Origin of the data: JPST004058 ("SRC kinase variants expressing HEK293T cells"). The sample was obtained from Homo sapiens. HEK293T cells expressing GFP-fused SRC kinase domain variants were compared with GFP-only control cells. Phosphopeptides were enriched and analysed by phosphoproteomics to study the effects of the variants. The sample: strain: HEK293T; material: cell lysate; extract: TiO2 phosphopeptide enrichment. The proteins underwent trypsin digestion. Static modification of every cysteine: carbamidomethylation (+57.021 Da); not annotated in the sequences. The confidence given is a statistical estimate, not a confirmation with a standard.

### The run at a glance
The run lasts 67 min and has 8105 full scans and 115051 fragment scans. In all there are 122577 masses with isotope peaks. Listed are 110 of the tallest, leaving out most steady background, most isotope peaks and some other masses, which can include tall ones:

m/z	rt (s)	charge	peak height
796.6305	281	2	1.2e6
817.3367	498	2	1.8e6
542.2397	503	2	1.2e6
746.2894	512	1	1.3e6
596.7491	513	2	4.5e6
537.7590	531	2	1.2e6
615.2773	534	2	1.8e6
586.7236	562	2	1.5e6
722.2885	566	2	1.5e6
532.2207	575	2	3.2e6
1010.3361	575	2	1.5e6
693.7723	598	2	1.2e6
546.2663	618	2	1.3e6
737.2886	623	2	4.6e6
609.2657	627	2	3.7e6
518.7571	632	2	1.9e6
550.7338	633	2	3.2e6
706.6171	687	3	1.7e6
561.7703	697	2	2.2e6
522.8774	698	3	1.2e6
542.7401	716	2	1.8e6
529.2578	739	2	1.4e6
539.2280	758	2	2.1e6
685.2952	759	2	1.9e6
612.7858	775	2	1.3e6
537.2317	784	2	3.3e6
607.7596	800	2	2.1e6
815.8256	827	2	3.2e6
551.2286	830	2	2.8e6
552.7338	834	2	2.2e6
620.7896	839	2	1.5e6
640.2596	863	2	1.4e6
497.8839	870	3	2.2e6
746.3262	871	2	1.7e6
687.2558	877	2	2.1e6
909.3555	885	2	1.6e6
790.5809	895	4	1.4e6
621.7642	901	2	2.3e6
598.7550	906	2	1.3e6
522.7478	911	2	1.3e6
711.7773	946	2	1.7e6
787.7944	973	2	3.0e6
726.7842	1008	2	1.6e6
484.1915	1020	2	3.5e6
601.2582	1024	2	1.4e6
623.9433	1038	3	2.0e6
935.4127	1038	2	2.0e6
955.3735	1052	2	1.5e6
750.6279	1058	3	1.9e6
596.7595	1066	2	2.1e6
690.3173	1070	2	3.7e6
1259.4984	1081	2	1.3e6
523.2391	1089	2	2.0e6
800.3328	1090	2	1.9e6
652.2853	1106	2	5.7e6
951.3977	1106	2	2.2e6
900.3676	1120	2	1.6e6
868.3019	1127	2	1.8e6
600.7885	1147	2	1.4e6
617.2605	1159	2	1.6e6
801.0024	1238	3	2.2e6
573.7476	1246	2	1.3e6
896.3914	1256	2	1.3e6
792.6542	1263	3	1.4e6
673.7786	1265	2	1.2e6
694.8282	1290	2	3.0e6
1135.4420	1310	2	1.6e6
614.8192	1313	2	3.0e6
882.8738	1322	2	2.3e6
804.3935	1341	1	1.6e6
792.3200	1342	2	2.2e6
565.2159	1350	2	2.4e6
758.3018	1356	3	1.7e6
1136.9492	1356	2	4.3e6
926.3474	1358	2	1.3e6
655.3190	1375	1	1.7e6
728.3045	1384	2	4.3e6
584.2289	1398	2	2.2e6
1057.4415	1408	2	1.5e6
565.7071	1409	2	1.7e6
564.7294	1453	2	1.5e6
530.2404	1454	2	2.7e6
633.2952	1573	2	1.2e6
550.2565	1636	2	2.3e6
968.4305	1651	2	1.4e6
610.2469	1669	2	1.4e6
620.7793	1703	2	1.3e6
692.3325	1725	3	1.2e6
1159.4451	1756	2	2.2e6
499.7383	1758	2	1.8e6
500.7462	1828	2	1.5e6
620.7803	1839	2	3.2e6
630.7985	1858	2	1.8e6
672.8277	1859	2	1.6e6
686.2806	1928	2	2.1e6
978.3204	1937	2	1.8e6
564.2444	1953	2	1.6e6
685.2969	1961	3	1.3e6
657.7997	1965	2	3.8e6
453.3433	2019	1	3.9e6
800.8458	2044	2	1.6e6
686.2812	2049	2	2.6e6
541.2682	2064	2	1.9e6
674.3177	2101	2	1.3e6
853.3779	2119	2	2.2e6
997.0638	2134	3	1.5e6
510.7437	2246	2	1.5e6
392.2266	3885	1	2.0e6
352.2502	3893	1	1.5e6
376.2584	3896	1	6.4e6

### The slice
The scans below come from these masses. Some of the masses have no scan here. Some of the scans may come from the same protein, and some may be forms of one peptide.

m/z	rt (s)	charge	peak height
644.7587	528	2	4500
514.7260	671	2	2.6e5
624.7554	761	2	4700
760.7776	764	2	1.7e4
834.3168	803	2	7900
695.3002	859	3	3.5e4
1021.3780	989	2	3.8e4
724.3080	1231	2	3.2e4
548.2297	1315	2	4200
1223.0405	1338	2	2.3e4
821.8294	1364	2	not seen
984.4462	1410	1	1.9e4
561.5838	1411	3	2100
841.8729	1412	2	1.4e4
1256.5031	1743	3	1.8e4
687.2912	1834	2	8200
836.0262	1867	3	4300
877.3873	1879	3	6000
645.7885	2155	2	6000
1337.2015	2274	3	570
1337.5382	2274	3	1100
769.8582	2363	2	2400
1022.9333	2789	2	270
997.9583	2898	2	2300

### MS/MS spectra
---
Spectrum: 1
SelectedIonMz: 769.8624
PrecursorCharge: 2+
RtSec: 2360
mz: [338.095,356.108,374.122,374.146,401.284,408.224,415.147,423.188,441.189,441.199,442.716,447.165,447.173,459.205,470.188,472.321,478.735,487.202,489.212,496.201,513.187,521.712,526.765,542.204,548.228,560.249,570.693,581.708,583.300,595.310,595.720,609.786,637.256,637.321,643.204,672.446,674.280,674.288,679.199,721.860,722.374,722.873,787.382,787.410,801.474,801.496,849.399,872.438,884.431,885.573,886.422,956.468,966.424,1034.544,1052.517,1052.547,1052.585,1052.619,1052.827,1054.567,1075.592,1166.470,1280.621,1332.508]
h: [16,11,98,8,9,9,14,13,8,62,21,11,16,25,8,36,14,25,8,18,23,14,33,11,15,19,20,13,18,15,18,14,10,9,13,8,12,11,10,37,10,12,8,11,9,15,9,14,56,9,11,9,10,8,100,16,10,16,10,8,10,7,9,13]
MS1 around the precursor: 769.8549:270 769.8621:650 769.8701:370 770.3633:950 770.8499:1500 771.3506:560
Annotated peaks: y3 +Y[+79.9663]GK (447.165), y4 +L (560.249), y5 +N (674.288), y6 +L (787.382), y7 +P (884.431), y7^2+ (442.716), y9 +PA (1052.517), y9^2+ (526.765), y10^2+ +I (583.300), y11 +D (1280.621), b3 +EED (374.122), b4 +I (487.202), b3-H2O (356.108)
Peptide call: EEDIPAPLNLY[+79.9663]GK
Match confidence: 99%
Could also be: n/a
Source protein: Methionine adenosyltransferase 2 subunit beta (MAT2B, Q9NZL9)

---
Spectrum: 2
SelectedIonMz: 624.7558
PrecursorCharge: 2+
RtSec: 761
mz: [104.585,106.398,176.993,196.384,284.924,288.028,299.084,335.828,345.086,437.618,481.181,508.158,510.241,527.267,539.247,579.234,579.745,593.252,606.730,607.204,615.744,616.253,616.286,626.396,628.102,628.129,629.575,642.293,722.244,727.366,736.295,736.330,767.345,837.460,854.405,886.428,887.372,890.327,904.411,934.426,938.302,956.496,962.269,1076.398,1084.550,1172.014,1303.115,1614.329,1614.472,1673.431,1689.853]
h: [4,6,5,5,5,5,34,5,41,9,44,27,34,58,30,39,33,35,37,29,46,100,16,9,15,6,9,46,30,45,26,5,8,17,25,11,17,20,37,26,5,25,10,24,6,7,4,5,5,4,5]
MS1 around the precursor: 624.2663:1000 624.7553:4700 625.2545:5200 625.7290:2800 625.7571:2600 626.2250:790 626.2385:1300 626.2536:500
Annotated peaks: y4 (527.267), y5 +D (642.293), y7 +YV (904.411), b2 +TY[+79.9663] (345.086), b3 +Y (508.158), b4 +V (607.204), b5 +D (722.244), y4-NH3 (510.241), y7-H2O (886.428), precursor-H2O^2+ (615.744), precursor-NH3^2+ (616.253)
Peptide call: TY[+79.9663]YVDHNTR
Match confidence: 95%
Could also be: n/a
Source protein: NEDD4-like E3 ubiquitin-protein ligase WWP1 (WWP1, Q9H0M0)

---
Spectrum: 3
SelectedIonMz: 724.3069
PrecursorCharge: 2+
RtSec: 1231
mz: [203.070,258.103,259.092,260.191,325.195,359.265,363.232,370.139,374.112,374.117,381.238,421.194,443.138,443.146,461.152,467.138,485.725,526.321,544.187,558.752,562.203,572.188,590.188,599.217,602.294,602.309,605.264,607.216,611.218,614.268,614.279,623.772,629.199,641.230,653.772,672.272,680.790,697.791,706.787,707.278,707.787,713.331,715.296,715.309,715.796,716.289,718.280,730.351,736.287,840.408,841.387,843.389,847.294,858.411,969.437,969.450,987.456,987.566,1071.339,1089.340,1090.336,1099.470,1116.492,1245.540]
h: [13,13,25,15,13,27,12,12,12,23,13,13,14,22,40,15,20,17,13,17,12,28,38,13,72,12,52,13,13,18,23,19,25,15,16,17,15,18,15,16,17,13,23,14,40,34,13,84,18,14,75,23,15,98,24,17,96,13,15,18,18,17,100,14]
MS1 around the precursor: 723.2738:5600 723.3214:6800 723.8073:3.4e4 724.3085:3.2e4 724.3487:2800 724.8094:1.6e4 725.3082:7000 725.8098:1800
Annotated peaks: y3 +VIK (359.265), y4 +Y[+79.9663] (602.294), y5 +Q (730.351), y6 +Q (858.411), y7 +E (987.456), y8 +E (1116.492), y8^2+ (558.752), y9 +E (1245.540), y10^2+ +D (680.790), b4 (461.152), b5 +E (590.188), b8 +QQY[+79.9663] (1089.340), y5-NH3 (713.331), y6-NH3 (841.387), y6-NH3^2+ (421.194), y7-H2O (969.450), y8-NH3 (1099.470), y9-H2O^2+ (614.268), y10-NH3^2+ (672.272), b4-H2O (443.138), b5-H2O (572.188), b8-H2O (1071.339), a5 (562.203), precursor-H2O^2+ (715.296), precursor-NH3^2+ (715.796), int EE (259.092), int DEE (374.117), int EQQY[+79.9663] (629.199), b8 isotope (1090.336)
Peptide call: SDEEEQQY[+79.9663]VIK
Match confidence: 99%
Could also be: n/a
Source protein: E3 SUMO-protein ligase ZNF451 (ZNF451, Q9Y4E5)

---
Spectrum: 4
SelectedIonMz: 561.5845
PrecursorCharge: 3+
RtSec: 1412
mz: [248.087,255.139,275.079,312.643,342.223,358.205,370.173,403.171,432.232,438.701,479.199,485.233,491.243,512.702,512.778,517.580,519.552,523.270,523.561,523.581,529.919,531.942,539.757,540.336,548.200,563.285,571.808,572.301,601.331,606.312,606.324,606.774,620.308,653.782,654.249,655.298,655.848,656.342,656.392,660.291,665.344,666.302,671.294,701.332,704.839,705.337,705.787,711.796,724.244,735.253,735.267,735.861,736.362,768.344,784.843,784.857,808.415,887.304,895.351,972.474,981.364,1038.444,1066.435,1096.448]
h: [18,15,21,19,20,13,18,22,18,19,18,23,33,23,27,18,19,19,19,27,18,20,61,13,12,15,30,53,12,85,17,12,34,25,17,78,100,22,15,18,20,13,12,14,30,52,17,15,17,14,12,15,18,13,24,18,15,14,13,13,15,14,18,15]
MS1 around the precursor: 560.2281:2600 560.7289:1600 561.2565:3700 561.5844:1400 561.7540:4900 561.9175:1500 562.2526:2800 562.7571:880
Annotated peaks: y3 +NPK (358.205), y5 +TF (606.324), y9^2+ (523.270), y10^2+ +P (571.808), y11^2+ +S[+79.9663] (655.298), y12^2+ +V (704.839), y13^2+ +C (784.843), b3 +GGC (275.079), y10-NH3^2+ (563.285), y11-H3PO4^2+ (606.312), y12-H3PO4^2+ (655.848), y13-H3PO4^2+ (735.861), b12-H2O^2+ (654.249), b13-H3PO4^2+ (671.294), y13-H3PO4^2+ isotope (736.362)
Peptide call: GGCVS[+79.9663]PERGPTFNPK
Match confidence: 98%
Could also be: n/a
Source protein: Zinc finger protein 777 (ZNF777, Q9ULD5)

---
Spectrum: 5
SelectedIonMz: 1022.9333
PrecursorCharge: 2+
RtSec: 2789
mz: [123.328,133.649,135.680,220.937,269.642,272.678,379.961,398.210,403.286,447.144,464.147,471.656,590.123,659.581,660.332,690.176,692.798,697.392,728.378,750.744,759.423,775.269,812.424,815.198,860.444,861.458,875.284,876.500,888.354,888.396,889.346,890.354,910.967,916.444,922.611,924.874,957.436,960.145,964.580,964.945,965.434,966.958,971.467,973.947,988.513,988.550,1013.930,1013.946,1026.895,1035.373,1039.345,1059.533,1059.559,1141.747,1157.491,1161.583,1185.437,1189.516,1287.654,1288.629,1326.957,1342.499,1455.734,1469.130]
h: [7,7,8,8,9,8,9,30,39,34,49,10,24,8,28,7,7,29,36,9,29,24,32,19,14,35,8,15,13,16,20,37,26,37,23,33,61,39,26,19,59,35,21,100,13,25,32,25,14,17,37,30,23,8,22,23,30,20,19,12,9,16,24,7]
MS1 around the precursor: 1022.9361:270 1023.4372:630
Annotated peaks: y5 (660.332), y7 +TV (860.444), y8 +Q (988.513), y9 +A (1059.533), y11 +DI (1287.654), y13 +PA (1455.734), y13^2+ (728.378), y15^2+ +PA (812.424), b5 (590.123), b11 (1185.437), y8-NH3 (971.467), b8-H3PO4 (775.269), b9-H3PO4 (888.354), b10-H2O (1039.345), precursor-H3PO4^2+ (973.947), precursor-H2O^2+ (1013.930)
Peptide call: S[+79.9663]SS[+79.9663]PAPADIAQTVQEDLR
Match confidence: 60%
Could also be: S[+79.9663]S[+79.9663]SPAPADIAQTVQEDLR (15%); SS[+79.9663]S[+79.9663]PAPADIAQTVQEDLR (10%)
Source protein: Ras GTPase-activating protein-binding protein 1 (G3BP1, Q13283)

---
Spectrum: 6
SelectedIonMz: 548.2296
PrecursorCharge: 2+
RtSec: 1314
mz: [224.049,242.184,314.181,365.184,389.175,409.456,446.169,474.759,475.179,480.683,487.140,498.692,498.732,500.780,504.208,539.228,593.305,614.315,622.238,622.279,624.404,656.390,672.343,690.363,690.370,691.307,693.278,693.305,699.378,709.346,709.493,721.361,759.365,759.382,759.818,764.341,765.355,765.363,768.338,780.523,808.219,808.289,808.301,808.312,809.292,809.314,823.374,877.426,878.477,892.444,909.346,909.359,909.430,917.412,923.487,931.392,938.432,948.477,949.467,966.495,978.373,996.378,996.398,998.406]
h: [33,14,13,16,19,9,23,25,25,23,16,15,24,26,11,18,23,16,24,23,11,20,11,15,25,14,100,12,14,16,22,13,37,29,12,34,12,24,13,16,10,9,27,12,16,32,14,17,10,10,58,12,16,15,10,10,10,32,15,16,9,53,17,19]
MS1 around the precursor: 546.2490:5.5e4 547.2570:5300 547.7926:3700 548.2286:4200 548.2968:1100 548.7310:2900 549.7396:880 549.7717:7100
Annotated peaks: y4 (622.238), y5 +A (693.278), y6 +D (808.301), y7 +T (909.346), y8 +S (996.378), y8^2+ (498.692), y7-H2O^2+ (446.169), y8-H2O (978.373), precursor-H2O^2+ (539.228)
Peptide call: VSTDAFY[+79.9663]GR
Match confidence: 99%
Could also be: n/a
Source protein: Junctional cadherin 5-associated protein (JCAD, Q9P266)

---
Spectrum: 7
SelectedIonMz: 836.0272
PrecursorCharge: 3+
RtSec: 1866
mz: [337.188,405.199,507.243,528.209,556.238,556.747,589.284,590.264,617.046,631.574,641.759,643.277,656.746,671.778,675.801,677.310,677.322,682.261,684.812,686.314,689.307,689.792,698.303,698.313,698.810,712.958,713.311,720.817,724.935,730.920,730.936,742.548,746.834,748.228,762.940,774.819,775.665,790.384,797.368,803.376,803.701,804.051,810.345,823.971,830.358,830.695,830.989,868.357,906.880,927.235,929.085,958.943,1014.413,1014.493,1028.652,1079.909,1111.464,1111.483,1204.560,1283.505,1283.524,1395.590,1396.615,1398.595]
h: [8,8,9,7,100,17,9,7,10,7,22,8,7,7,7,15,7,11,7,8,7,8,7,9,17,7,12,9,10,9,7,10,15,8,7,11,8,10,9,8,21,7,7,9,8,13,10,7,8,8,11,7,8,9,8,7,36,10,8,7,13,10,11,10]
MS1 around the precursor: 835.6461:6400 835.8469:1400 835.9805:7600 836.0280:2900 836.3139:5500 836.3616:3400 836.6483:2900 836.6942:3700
Annotated peaks: y3 +EEK (405.199), y6 +GQS (677.310), y7 +L (790.384), y9 +GS[+79.9663] (1014.413), y10 +P (1111.464), y10^2+ (556.238), y13^2+ +TDL (720.817), b12^2+ (641.759), b13 +L (1395.590), b13^2+ (698.303), b14^2+ +P (746.834), y10-H3PO4^2+ (507.243), b13-H2O^2+ (689.307), b13-NH3^2+ (689.792), b17-NH3^2+ (906.880), b19-H3PO4^2+ (958.943), precursor-H3PO4^3+ (803.376), precursor-NH3^3+ (830.358), precursor-NH3^3+ isotope (830.695)
Peptide call: GEGDIHENVDTDLPGS[+79.9663]LGQSEEK
Match confidence: 90%
Could also be: n/a

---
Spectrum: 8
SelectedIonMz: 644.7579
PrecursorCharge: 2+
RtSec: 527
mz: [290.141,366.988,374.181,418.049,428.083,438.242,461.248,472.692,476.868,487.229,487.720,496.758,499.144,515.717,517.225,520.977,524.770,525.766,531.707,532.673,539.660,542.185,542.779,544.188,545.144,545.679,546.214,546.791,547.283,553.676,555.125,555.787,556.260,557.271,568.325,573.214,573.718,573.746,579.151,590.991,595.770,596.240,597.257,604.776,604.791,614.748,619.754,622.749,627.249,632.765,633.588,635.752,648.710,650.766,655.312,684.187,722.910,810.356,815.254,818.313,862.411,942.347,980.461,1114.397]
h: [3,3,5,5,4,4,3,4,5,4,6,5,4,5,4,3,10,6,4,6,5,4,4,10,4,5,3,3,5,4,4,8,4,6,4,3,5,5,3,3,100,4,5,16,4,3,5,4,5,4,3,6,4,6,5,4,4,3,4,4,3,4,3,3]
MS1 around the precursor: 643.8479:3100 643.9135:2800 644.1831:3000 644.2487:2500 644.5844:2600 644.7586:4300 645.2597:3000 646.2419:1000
Annotated peaks: y2 +DR (290.141), b9 (1114.397), y4-H3PO4 (487.229), y6-H3PO4 (655.312), b4-H3PO4 (438.242), precursor-H3PO4^2+ (595.770), precursor-H2O^2+ (635.752)
Peptide call: TPRT[+79.9663]PAS[+79.9663]QDR
Match confidence: 55%
Could also be: T[+79.9663]PRTPAS[+79.9663]QDR (35%)
Source protein: Cell division cycle 5-like protein (CDC5L, Q99459)

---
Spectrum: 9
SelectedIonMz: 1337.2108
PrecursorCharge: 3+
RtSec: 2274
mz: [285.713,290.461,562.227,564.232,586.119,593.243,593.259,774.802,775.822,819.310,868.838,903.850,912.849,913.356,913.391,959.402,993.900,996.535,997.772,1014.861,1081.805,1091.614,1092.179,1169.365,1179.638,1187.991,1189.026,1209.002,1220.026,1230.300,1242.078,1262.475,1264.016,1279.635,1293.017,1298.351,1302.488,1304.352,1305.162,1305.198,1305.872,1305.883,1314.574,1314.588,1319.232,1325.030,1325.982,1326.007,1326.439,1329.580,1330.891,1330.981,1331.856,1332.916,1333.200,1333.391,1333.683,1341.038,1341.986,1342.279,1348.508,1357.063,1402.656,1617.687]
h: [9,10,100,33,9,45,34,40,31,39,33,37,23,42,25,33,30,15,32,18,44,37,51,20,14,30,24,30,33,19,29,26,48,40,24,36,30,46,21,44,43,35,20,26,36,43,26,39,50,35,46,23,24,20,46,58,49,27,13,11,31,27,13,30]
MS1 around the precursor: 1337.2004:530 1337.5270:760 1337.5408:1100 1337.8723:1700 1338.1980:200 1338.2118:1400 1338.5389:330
Annotated peaks: y5 (593.243), y13^2+ (774.802), y15^2+ +TS (868.838), y17^2+ +YS (993.900), y23^2+ (1348.508), b5 (562.227), b9 (959.402), b12 +ELL (1314.588), b15 +SSE (1617.687), y16-NH3^2+ (903.850)
Peptide call: GDFQNPGDQELLSSEENYYSTSYSQSDSQCGS[+79.9663]PPR
Match confidence: 35%
Could also be: GDFQNPGDQELLSSEENYYSTSY[+79.9663]SQSDSQCGSPPR (15%)
Source protein: Rho GTPase-activating protein 12 (ARHGAP12, Q8IWW6), if the peptide is right

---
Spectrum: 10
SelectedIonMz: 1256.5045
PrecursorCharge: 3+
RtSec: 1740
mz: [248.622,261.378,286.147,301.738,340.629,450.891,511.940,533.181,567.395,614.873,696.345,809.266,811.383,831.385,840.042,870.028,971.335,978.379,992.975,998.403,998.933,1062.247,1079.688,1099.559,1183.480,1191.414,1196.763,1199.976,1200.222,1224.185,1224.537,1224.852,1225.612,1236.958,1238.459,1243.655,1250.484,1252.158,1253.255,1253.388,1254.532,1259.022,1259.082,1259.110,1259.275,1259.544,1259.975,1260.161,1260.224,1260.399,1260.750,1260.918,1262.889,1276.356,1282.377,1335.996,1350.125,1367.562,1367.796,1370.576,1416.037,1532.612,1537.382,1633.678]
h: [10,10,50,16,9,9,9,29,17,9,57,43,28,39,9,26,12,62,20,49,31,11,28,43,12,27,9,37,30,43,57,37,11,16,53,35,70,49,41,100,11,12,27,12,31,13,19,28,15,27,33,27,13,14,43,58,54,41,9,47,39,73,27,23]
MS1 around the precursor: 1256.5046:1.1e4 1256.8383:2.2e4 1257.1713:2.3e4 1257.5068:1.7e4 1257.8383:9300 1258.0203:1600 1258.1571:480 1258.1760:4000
Annotated peaks: y6 (696.345), y10 (1183.480), y13 +YGE (1532.612), y14 +T (1633.678), b2 +RE (286.147), b8 (811.383), b23^2+ (1199.976), y22-H2O^2+ (1238.459), precursor-H2O^3+ (1250.484)
Peptide call: REPGGWGAGAS[+79.9663]APVEDDSDAETYGEENDEQGNYSK
Match confidence: 25%
Could also be: REPGGWGAGASAPVEDDSDAETY[+79.9663]GEENDEQGNYSK (20%); REPGGWGAGASAPVEDDS[+79.9663]DAETYGEENDEQGNYSK (10%)
Source protein: Cell death regulator Aven (AVEN, Q9NQS1), if the peptide is right

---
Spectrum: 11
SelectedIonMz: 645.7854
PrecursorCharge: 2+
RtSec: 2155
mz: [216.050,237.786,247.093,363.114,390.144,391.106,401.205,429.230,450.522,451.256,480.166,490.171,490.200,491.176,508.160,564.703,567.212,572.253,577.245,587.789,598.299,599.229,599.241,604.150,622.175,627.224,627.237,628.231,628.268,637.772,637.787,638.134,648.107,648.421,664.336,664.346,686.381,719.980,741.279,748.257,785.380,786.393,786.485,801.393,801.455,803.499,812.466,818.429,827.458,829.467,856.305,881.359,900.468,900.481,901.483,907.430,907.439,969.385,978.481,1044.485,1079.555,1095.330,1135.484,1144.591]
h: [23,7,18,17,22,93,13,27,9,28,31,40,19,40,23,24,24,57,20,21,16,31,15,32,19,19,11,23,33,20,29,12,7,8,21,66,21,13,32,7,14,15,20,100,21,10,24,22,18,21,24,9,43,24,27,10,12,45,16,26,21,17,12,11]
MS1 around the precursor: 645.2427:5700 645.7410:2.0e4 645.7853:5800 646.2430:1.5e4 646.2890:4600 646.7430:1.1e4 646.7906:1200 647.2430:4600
Annotated peaks: y5 (664.336), y6 +H (801.393), y6^2+ (401.205), y7 +V (900.468), y8^2+ +Y[+79.9663] (572.253), b2 +FY[+79.9663] (391.106), b3 +V (490.171), b4 +H (627.237), b5 +N (741.279), b6 +D (856.305), b7 +I (969.385), a2 (363.114), a4 (599.241), int Y[+79.9663]VH (480.166)
Peptide call: FY[+79.9663]VHNDIFR
Match confidence: 99%
Could also be: n/a
Source protein: Ras GTPase-activating protein-binding protein 1 (G3BP1, Q13283)

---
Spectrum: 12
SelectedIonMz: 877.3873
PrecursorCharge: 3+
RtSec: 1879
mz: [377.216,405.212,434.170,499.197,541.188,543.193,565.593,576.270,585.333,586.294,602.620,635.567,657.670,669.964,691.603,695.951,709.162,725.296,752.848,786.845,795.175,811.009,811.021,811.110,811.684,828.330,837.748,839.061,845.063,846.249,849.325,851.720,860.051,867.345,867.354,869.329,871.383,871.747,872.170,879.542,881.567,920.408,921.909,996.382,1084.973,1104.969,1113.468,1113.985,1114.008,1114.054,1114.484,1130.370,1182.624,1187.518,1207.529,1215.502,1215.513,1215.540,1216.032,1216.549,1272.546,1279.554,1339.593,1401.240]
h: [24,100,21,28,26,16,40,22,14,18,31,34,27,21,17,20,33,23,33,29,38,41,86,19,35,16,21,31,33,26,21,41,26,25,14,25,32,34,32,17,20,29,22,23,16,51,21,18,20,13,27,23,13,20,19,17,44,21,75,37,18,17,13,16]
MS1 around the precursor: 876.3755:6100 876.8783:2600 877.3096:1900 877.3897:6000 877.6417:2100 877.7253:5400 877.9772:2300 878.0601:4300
Annotated peaks: y6 (867.345), y6^2+ (434.170), y7 +E (996.382), y9 +YL (1272.546), y14^2+ (920.408), y17^2+ +TNN (1084.973), y18^2+ +G (1113.468), y20^2+ +GF (1215.513), b4 (405.212), y6-H2O (849.325), y18-NH3^2+ (1104.969), b14-NH3^2+ (752.848), a4 (377.216), precursor-H2O^3+ (871.383)
Peptide call: TVGFGTNNSEHITYLEHNPY[+79.9663]EK
Match confidence: 90%
Could also be: n/a
Source protein: Cell division cycle 5-like protein (CDC5L, Q99459)

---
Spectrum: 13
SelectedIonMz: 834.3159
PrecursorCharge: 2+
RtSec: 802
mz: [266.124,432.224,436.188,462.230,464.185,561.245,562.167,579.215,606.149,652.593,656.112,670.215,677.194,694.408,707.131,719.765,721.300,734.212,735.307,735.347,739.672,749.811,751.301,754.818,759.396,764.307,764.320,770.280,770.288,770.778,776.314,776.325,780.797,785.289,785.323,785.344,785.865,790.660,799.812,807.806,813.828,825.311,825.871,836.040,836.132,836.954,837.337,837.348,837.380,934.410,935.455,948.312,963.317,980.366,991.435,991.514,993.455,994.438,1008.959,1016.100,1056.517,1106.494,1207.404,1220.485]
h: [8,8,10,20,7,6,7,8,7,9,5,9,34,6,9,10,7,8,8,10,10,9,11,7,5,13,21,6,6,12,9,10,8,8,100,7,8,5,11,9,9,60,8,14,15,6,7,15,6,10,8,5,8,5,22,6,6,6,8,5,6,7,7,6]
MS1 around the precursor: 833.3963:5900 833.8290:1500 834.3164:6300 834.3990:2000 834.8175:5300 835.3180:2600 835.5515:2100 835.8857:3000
Annotated peaks: y4 (462.230), y8 (934.410), y9 +G (991.435), y13^2+ (770.280), b3 +AGH (266.124), b5 +S[+79.9663]E (562.167), b6 +N[+0.9840] (677.194), b7 +G (734.212), y13-H3PO4^2+ (721.300), y14-H3PO4^2+ (749.811), b5-H3PO4 (464.185), b6-H3PO4 (579.215), b8-H3PO4 (735.307), precursor-H3PO4^2+ (785.323), precursor-H2O^2+ (825.311)
Peptide call: AGHS[+79.9663]EN[+0.9840]GVEEDTEGR
Match confidence: 75%
Could also be: n/a
Source protein: Opioid growth factor receptor (OGFR, Q9NZT2), if the peptide is right

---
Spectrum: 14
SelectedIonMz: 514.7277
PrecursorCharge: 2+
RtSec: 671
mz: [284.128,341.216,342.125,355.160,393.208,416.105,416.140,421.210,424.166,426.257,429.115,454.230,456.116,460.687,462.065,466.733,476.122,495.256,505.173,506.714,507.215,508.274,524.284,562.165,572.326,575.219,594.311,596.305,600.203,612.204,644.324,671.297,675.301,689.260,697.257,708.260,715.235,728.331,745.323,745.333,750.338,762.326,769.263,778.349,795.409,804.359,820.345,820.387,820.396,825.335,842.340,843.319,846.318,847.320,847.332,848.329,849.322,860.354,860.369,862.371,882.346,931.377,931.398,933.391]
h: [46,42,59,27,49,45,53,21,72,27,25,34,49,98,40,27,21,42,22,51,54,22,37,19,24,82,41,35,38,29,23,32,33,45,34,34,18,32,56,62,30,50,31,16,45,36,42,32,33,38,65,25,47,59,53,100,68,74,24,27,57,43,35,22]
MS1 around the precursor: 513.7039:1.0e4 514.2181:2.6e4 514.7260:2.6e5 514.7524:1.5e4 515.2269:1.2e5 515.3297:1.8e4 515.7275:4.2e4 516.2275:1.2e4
Annotated peaks: y4 (575.219), y6 +AV (745.333), y7 +D (860.354), y8 +A (931.398), b3 +PAD (284.128), b4 +A (355.160), b5 +V (454.230), b6 +Y[+79.9663] (697.257), b8 +GQ (882.346), y7-H2O (842.340), y7-NH3 (843.319), int Y[+79.9663]GQ (429.115)
Peptide call: PADAVY[+79.9663]GQK
Match confidence: 99%
Could also be: n/a
Source protein: Ras GTPase-activating protein-binding protein 1 (G3BP1, Q13283)

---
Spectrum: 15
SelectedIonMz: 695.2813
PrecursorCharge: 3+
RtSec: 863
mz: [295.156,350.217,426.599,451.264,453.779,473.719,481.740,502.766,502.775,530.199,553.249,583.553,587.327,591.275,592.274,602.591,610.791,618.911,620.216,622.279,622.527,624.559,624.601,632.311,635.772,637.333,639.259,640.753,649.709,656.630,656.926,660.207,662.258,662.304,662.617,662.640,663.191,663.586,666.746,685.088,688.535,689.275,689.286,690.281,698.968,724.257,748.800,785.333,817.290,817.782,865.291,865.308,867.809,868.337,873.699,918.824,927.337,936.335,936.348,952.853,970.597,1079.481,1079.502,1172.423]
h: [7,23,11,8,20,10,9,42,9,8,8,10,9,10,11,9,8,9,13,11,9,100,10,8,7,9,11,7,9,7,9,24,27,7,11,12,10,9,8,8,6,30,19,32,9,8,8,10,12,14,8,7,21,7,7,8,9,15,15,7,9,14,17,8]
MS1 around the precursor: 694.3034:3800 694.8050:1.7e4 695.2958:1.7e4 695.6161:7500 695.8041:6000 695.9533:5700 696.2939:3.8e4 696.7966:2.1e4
Annotated peaks: y6 (865.291), y9^2+ +PY[+79.9663]N (660.207), y10^2+ +K (724.257), y12^2+ +GE (817.290), y13^2+ +T (867.809), y14^2+ +H (936.335), y14^3+ (624.559), y15^3+ +I (662.258), b3 +VIH (350.217), b4 +T (451.264), b6 +GE (637.333), b9^2+ +KPY[+79.9663] (553.249), b11^2+ +NC (690.281), y14-H2O^2+ (927.337), precursor-H3PO4^3+ (662.617), precursor-H2O^3+ (689.275)
Peptide call: VIHTGEKPY[+79.9663]NCEEY[+79.9663]GK
Match confidence: 99%
Could also be: n/a
Source protein: Zinc finger protein 430 (ZNF430, Q9H8G1)

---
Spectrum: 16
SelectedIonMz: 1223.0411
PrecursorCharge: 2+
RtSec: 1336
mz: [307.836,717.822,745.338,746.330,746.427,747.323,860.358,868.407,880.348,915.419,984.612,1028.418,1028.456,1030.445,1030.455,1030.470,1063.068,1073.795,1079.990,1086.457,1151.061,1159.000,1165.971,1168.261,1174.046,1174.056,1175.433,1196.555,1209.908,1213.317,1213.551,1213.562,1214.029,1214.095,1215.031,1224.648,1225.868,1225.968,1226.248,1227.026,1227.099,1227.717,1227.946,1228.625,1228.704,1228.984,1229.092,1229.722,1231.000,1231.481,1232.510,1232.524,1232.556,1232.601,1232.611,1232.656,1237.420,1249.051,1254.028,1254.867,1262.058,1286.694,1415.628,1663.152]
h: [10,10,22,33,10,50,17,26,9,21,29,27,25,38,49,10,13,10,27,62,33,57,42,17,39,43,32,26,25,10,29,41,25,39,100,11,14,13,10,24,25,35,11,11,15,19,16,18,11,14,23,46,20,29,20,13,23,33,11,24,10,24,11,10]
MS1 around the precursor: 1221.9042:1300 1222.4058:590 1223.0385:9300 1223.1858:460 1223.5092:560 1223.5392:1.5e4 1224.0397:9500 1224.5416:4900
Annotated peaks: y7 (860.358), y9 +PA (1028.456), y11 +GK (1213.562), y13 +SN[+0.9840] (1415.628), b7 (745.338), b9 +GL (915.419), b10 +D (1030.455), b12 +SN[+0.9840] (1232.524), y11-NH3 (1196.555), precursor-H3PO4^2+ (1174.056), precursor-H2O^2+ (1214.029)
Peptide call: NSSYVHGGLDSN[+0.9840]GKPADAVY[+79.9663]GQK
Match confidence: 35%
Could also be: n/a
Source protein: Ras GTPase-activating protein-binding protein 1 (G3BP1, Q13283), if the peptide is right

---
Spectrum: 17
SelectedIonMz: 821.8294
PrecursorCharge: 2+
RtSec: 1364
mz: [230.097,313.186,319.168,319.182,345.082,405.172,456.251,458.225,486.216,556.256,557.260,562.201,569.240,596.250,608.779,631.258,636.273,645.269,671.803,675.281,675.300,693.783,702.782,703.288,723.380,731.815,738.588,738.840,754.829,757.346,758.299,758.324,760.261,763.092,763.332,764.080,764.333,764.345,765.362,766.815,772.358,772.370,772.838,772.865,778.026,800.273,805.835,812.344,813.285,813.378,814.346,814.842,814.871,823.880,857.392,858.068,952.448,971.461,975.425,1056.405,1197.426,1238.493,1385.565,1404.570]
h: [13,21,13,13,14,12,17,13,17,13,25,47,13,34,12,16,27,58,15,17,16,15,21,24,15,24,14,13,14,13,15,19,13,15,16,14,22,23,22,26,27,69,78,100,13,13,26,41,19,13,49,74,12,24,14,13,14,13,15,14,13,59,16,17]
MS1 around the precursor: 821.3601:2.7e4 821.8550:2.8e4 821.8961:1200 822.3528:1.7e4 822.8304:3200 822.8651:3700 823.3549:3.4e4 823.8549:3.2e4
Annotated peaks: y11 (1238.493), y12 +F (1385.565), b5 (631.258), y3-H2O (313.186), a2 (230.097), precursor-H3PO4^2+ (772.838)
Peptide call: PCFPENESS[+79.9663]PSSPK
Match confidence: 20%
Could also be: PCFPENES[+79.9663]SPSSPK (10%); PCFPENESSPSS[+79.9663]PK (10%)
Source protein: Rho GTPase-activating protein 12 (ARHGAP12, Q8IWW6), if the peptide is right

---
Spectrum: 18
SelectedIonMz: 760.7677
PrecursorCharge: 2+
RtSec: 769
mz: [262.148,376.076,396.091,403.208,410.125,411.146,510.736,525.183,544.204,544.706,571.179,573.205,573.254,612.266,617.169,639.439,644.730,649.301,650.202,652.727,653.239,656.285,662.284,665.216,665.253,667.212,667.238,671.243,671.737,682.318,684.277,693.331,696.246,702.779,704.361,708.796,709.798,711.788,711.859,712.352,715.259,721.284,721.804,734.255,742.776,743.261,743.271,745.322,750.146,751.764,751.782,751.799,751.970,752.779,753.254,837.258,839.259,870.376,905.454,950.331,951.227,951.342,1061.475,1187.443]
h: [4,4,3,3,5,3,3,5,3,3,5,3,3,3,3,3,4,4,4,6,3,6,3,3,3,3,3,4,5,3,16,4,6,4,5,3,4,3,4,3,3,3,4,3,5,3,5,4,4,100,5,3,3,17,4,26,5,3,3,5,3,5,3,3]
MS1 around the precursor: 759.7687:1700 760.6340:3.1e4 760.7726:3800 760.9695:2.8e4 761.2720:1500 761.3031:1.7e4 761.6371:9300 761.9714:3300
Annotated peaks: y2 +SR (262.148), y4 +CY[+79.9663] (665.216), y6 +GD (837.258), y7 +L (950.331), y8^2+ +H (544.204), y10^2+ +CG (652.727), y11^2+ +S (696.246), b6 (684.277), y6-H2O^2+ (410.125), a6 (656.285), precursor-H3PO4^2+ (711.788), precursor-H2O^2+ (751.764), y8^2+ isotope (544.706), y7 isotope (951.342)
Peptide call: ESCGHLGDCY[+79.9663]SR
Match confidence: 98%
Could also be: n/a
Source protein: BLOC-2 complex member HPS3 (HPS3, Q969F9)

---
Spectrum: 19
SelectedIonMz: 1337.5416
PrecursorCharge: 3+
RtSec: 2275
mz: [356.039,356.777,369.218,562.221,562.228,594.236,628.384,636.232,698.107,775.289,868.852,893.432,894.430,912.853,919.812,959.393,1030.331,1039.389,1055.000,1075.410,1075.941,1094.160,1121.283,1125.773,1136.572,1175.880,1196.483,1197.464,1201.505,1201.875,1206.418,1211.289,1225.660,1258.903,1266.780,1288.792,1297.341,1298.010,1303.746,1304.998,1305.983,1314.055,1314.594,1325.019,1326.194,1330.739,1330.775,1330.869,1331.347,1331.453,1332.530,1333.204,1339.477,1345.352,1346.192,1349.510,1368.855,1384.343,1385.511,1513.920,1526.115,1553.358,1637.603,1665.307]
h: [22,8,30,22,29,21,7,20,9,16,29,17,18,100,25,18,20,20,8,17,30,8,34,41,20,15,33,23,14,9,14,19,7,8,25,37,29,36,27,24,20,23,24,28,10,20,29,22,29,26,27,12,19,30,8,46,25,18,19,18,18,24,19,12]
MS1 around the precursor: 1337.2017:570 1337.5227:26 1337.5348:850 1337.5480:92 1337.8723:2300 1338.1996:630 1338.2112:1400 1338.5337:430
Annotated peaks: no assignments
Peptide call: no peptide assigned

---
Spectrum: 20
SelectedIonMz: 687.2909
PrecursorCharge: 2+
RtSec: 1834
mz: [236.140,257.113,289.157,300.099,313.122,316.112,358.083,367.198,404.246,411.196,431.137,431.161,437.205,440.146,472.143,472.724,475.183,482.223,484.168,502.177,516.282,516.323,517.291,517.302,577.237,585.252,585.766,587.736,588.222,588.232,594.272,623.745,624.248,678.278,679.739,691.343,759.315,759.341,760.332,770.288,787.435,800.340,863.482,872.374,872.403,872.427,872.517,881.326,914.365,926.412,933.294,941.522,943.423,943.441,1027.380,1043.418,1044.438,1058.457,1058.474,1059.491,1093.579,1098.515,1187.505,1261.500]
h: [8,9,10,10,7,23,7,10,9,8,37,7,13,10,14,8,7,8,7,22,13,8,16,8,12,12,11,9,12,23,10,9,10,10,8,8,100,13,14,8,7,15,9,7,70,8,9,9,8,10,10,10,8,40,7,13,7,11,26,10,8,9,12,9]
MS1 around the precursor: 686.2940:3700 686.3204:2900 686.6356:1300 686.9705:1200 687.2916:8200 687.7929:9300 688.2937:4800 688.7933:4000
Annotated peaks: y2 +NR (289.157), y4 +NL (516.282), y5 +Y[+79.9663] (759.315), y6 +L (872.403), y7 +A (943.441), y8 +D (1058.474), y9 +E (1187.505), b3 +DAE (316.112), b4 +D (431.137), b5 +A (502.177), y7-NH3 (926.412), y9-H2O^2+ (585.252), b5-H2O (484.168), precursor-H2O^2+ (678.278)
Peptide call: DAEDALY[+79.9663]NLNR
Match confidence: 99%
Could also be: n/a
Source protein: Serine/arginine-rich splicing factor 12 (SRSF12, Q8WXF0)

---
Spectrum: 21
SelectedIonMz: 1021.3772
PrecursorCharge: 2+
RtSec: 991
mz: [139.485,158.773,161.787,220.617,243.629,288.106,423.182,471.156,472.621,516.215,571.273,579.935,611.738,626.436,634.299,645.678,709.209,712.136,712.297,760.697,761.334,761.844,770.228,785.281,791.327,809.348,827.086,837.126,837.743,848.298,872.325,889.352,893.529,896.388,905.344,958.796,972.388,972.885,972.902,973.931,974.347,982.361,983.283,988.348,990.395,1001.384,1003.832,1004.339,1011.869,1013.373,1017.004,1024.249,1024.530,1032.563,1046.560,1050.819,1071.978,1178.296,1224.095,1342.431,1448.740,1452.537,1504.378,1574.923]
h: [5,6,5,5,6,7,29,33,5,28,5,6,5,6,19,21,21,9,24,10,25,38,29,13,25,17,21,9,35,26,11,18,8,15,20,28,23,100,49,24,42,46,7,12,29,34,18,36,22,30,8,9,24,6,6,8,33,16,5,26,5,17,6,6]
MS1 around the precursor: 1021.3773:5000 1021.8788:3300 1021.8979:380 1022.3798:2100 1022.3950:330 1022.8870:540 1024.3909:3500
Annotated peaks: y3 +S[+79.9663]ER (471.156), y7 (785.281), y8 +S (872.325), b4 (423.182), y9-H3PO4 (889.352), b7-NH3 (791.327), precursor-H3PO4^2+ (972.388)
Peptide call: TSFSQEQSCDSAGEGS[+79.9663]ER
Match confidence: 85%
Could also be: n/a
Source protein: Rho GTPase-activating protein 12 (ARHGAP12, Q8IWW6)

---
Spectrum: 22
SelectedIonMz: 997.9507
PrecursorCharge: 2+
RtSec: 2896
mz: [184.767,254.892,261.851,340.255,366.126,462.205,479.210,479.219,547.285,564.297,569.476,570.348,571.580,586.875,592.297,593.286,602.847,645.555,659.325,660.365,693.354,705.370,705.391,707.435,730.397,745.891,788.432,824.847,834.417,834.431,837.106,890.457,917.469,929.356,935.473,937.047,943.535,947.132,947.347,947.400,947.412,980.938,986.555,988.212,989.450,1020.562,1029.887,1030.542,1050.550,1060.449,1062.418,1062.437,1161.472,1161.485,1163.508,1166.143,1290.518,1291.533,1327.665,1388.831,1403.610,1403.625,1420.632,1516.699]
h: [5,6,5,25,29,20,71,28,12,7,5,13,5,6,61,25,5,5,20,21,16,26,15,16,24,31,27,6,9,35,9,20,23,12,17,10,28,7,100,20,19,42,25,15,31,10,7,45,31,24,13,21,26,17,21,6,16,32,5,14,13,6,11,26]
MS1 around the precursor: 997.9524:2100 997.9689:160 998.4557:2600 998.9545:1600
Annotated peaks: y7 (947.347), y8 +L (1060.449), y9 +T (1161.485), y10 +E (1290.518), y11 +L (1403.610), y12 +I (1516.699), b3 +DSY (366.126), b4 +L (479.210), b5 +I (592.297), b6 +L (705.391), b7 +E (834.431), b8 +T (935.473), y7-H2O (929.356), b8-H2O (917.469), b9-H2O (1030.542), precursor-NH3^2+ (989.450)
Peptide call: DSYLILETLPTEY[+79.9663]DSR
Match confidence: 90%
Could also be: n/a
Source protein: 26S proteasome regulatory subunit 6A (PSMC3, P17980)

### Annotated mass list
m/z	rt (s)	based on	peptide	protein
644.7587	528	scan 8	TPRT[+79.9663]PAS[+79.9663]QDR (site uncertain)	CDC5L
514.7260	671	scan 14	PADAVY[+79.9663]GQK	G3BP1
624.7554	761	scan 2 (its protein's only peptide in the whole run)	TY[+79.9663]YVDHNTR	WWP1 (rests on one peptide)
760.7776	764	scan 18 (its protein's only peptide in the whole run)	ESCGHLGDCY[+79.9663]SR	HPS3 (rests on one peptide)
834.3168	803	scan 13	AGHS[+79.9663]EN[+0.9840]GVEEDTEGR (uncertain)	OGFR, if the peptide is right
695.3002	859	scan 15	VIHTGEKPY[+79.9663]NCEEY[+79.9663]GK	ZNF430
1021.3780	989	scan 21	TSFSQEQSCDSAGEGS[+79.9663]ER	ARHGAP12
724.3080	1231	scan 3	SDEEEQQY[+79.9663]VIK	ZNF451
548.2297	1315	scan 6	VSTDAFY[+79.9663]GR	JCAD
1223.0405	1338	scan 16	NSSYVHGGLDSN[+0.9840]GKPADAVY[+79.9663]GQK (only a guess)	G3BP1, if the peptide is right
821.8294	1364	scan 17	PCFPENESS[+79.9663]PSSPK (only a guess)	ARHGAP12, if the peptide is right
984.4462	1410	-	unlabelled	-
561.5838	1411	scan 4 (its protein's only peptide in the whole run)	GGCVS[+79.9663]PERGPTFNPK	ZNF777 (rests on one peptide)
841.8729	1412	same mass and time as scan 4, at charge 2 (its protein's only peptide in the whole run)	GGCVS[+79.9663]PERGPTFNPK	ZNF777 (rests on one peptide)
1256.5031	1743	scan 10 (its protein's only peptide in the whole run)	REPGGWGAGAS[+79.9663]APVEDDSDAETYGEENDEQGNYSK (only a guess)	AVEN, if the peptide is right (rests on one peptide)
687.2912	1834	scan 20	DAEDALY[+79.9663]NLNR	SRSF12
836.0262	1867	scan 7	GEGDIHENVDTDLPGS[+79.9663]LGQSEEK	-
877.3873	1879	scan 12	TVGFGTNNSEHITYLEHNPY[+79.9663]EK	CDC5L
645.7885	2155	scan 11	FY[+79.9663]VHNDIFR	G3BP1
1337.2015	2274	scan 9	GDFQNPGDQELLSSEENYYSTSYSQSDSQCGS[+79.9663]PPR (only a guess)	ARHGAP12, if the peptide is right
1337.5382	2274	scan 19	unlabelled	-
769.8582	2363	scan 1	EEDIPAPLNLY[+79.9663]GK	MAT2B
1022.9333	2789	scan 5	S[+79.9663]SS[+79.9663]PAPADIAQTVQEDLR (site uncertain)	G3BP1
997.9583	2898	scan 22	DSYLILETLPTEY[+79.9663]DSR	PSMC3

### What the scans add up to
- Scans 5, 11 and 14: 3 peptides of Ras GTPase-activating protein-binding protein 1 (G3BP1, Q13283). These scans cover residues 51-59, 124-132 and 230-247 of its 466 residues. Scan 16 may belong here too.
- Scans 8 and 12: 2 peptides of Cell division cycle 5-like protein (CDC5L, Q99459). These scans cover residues 352-361 and 602-623 of its 802 residues.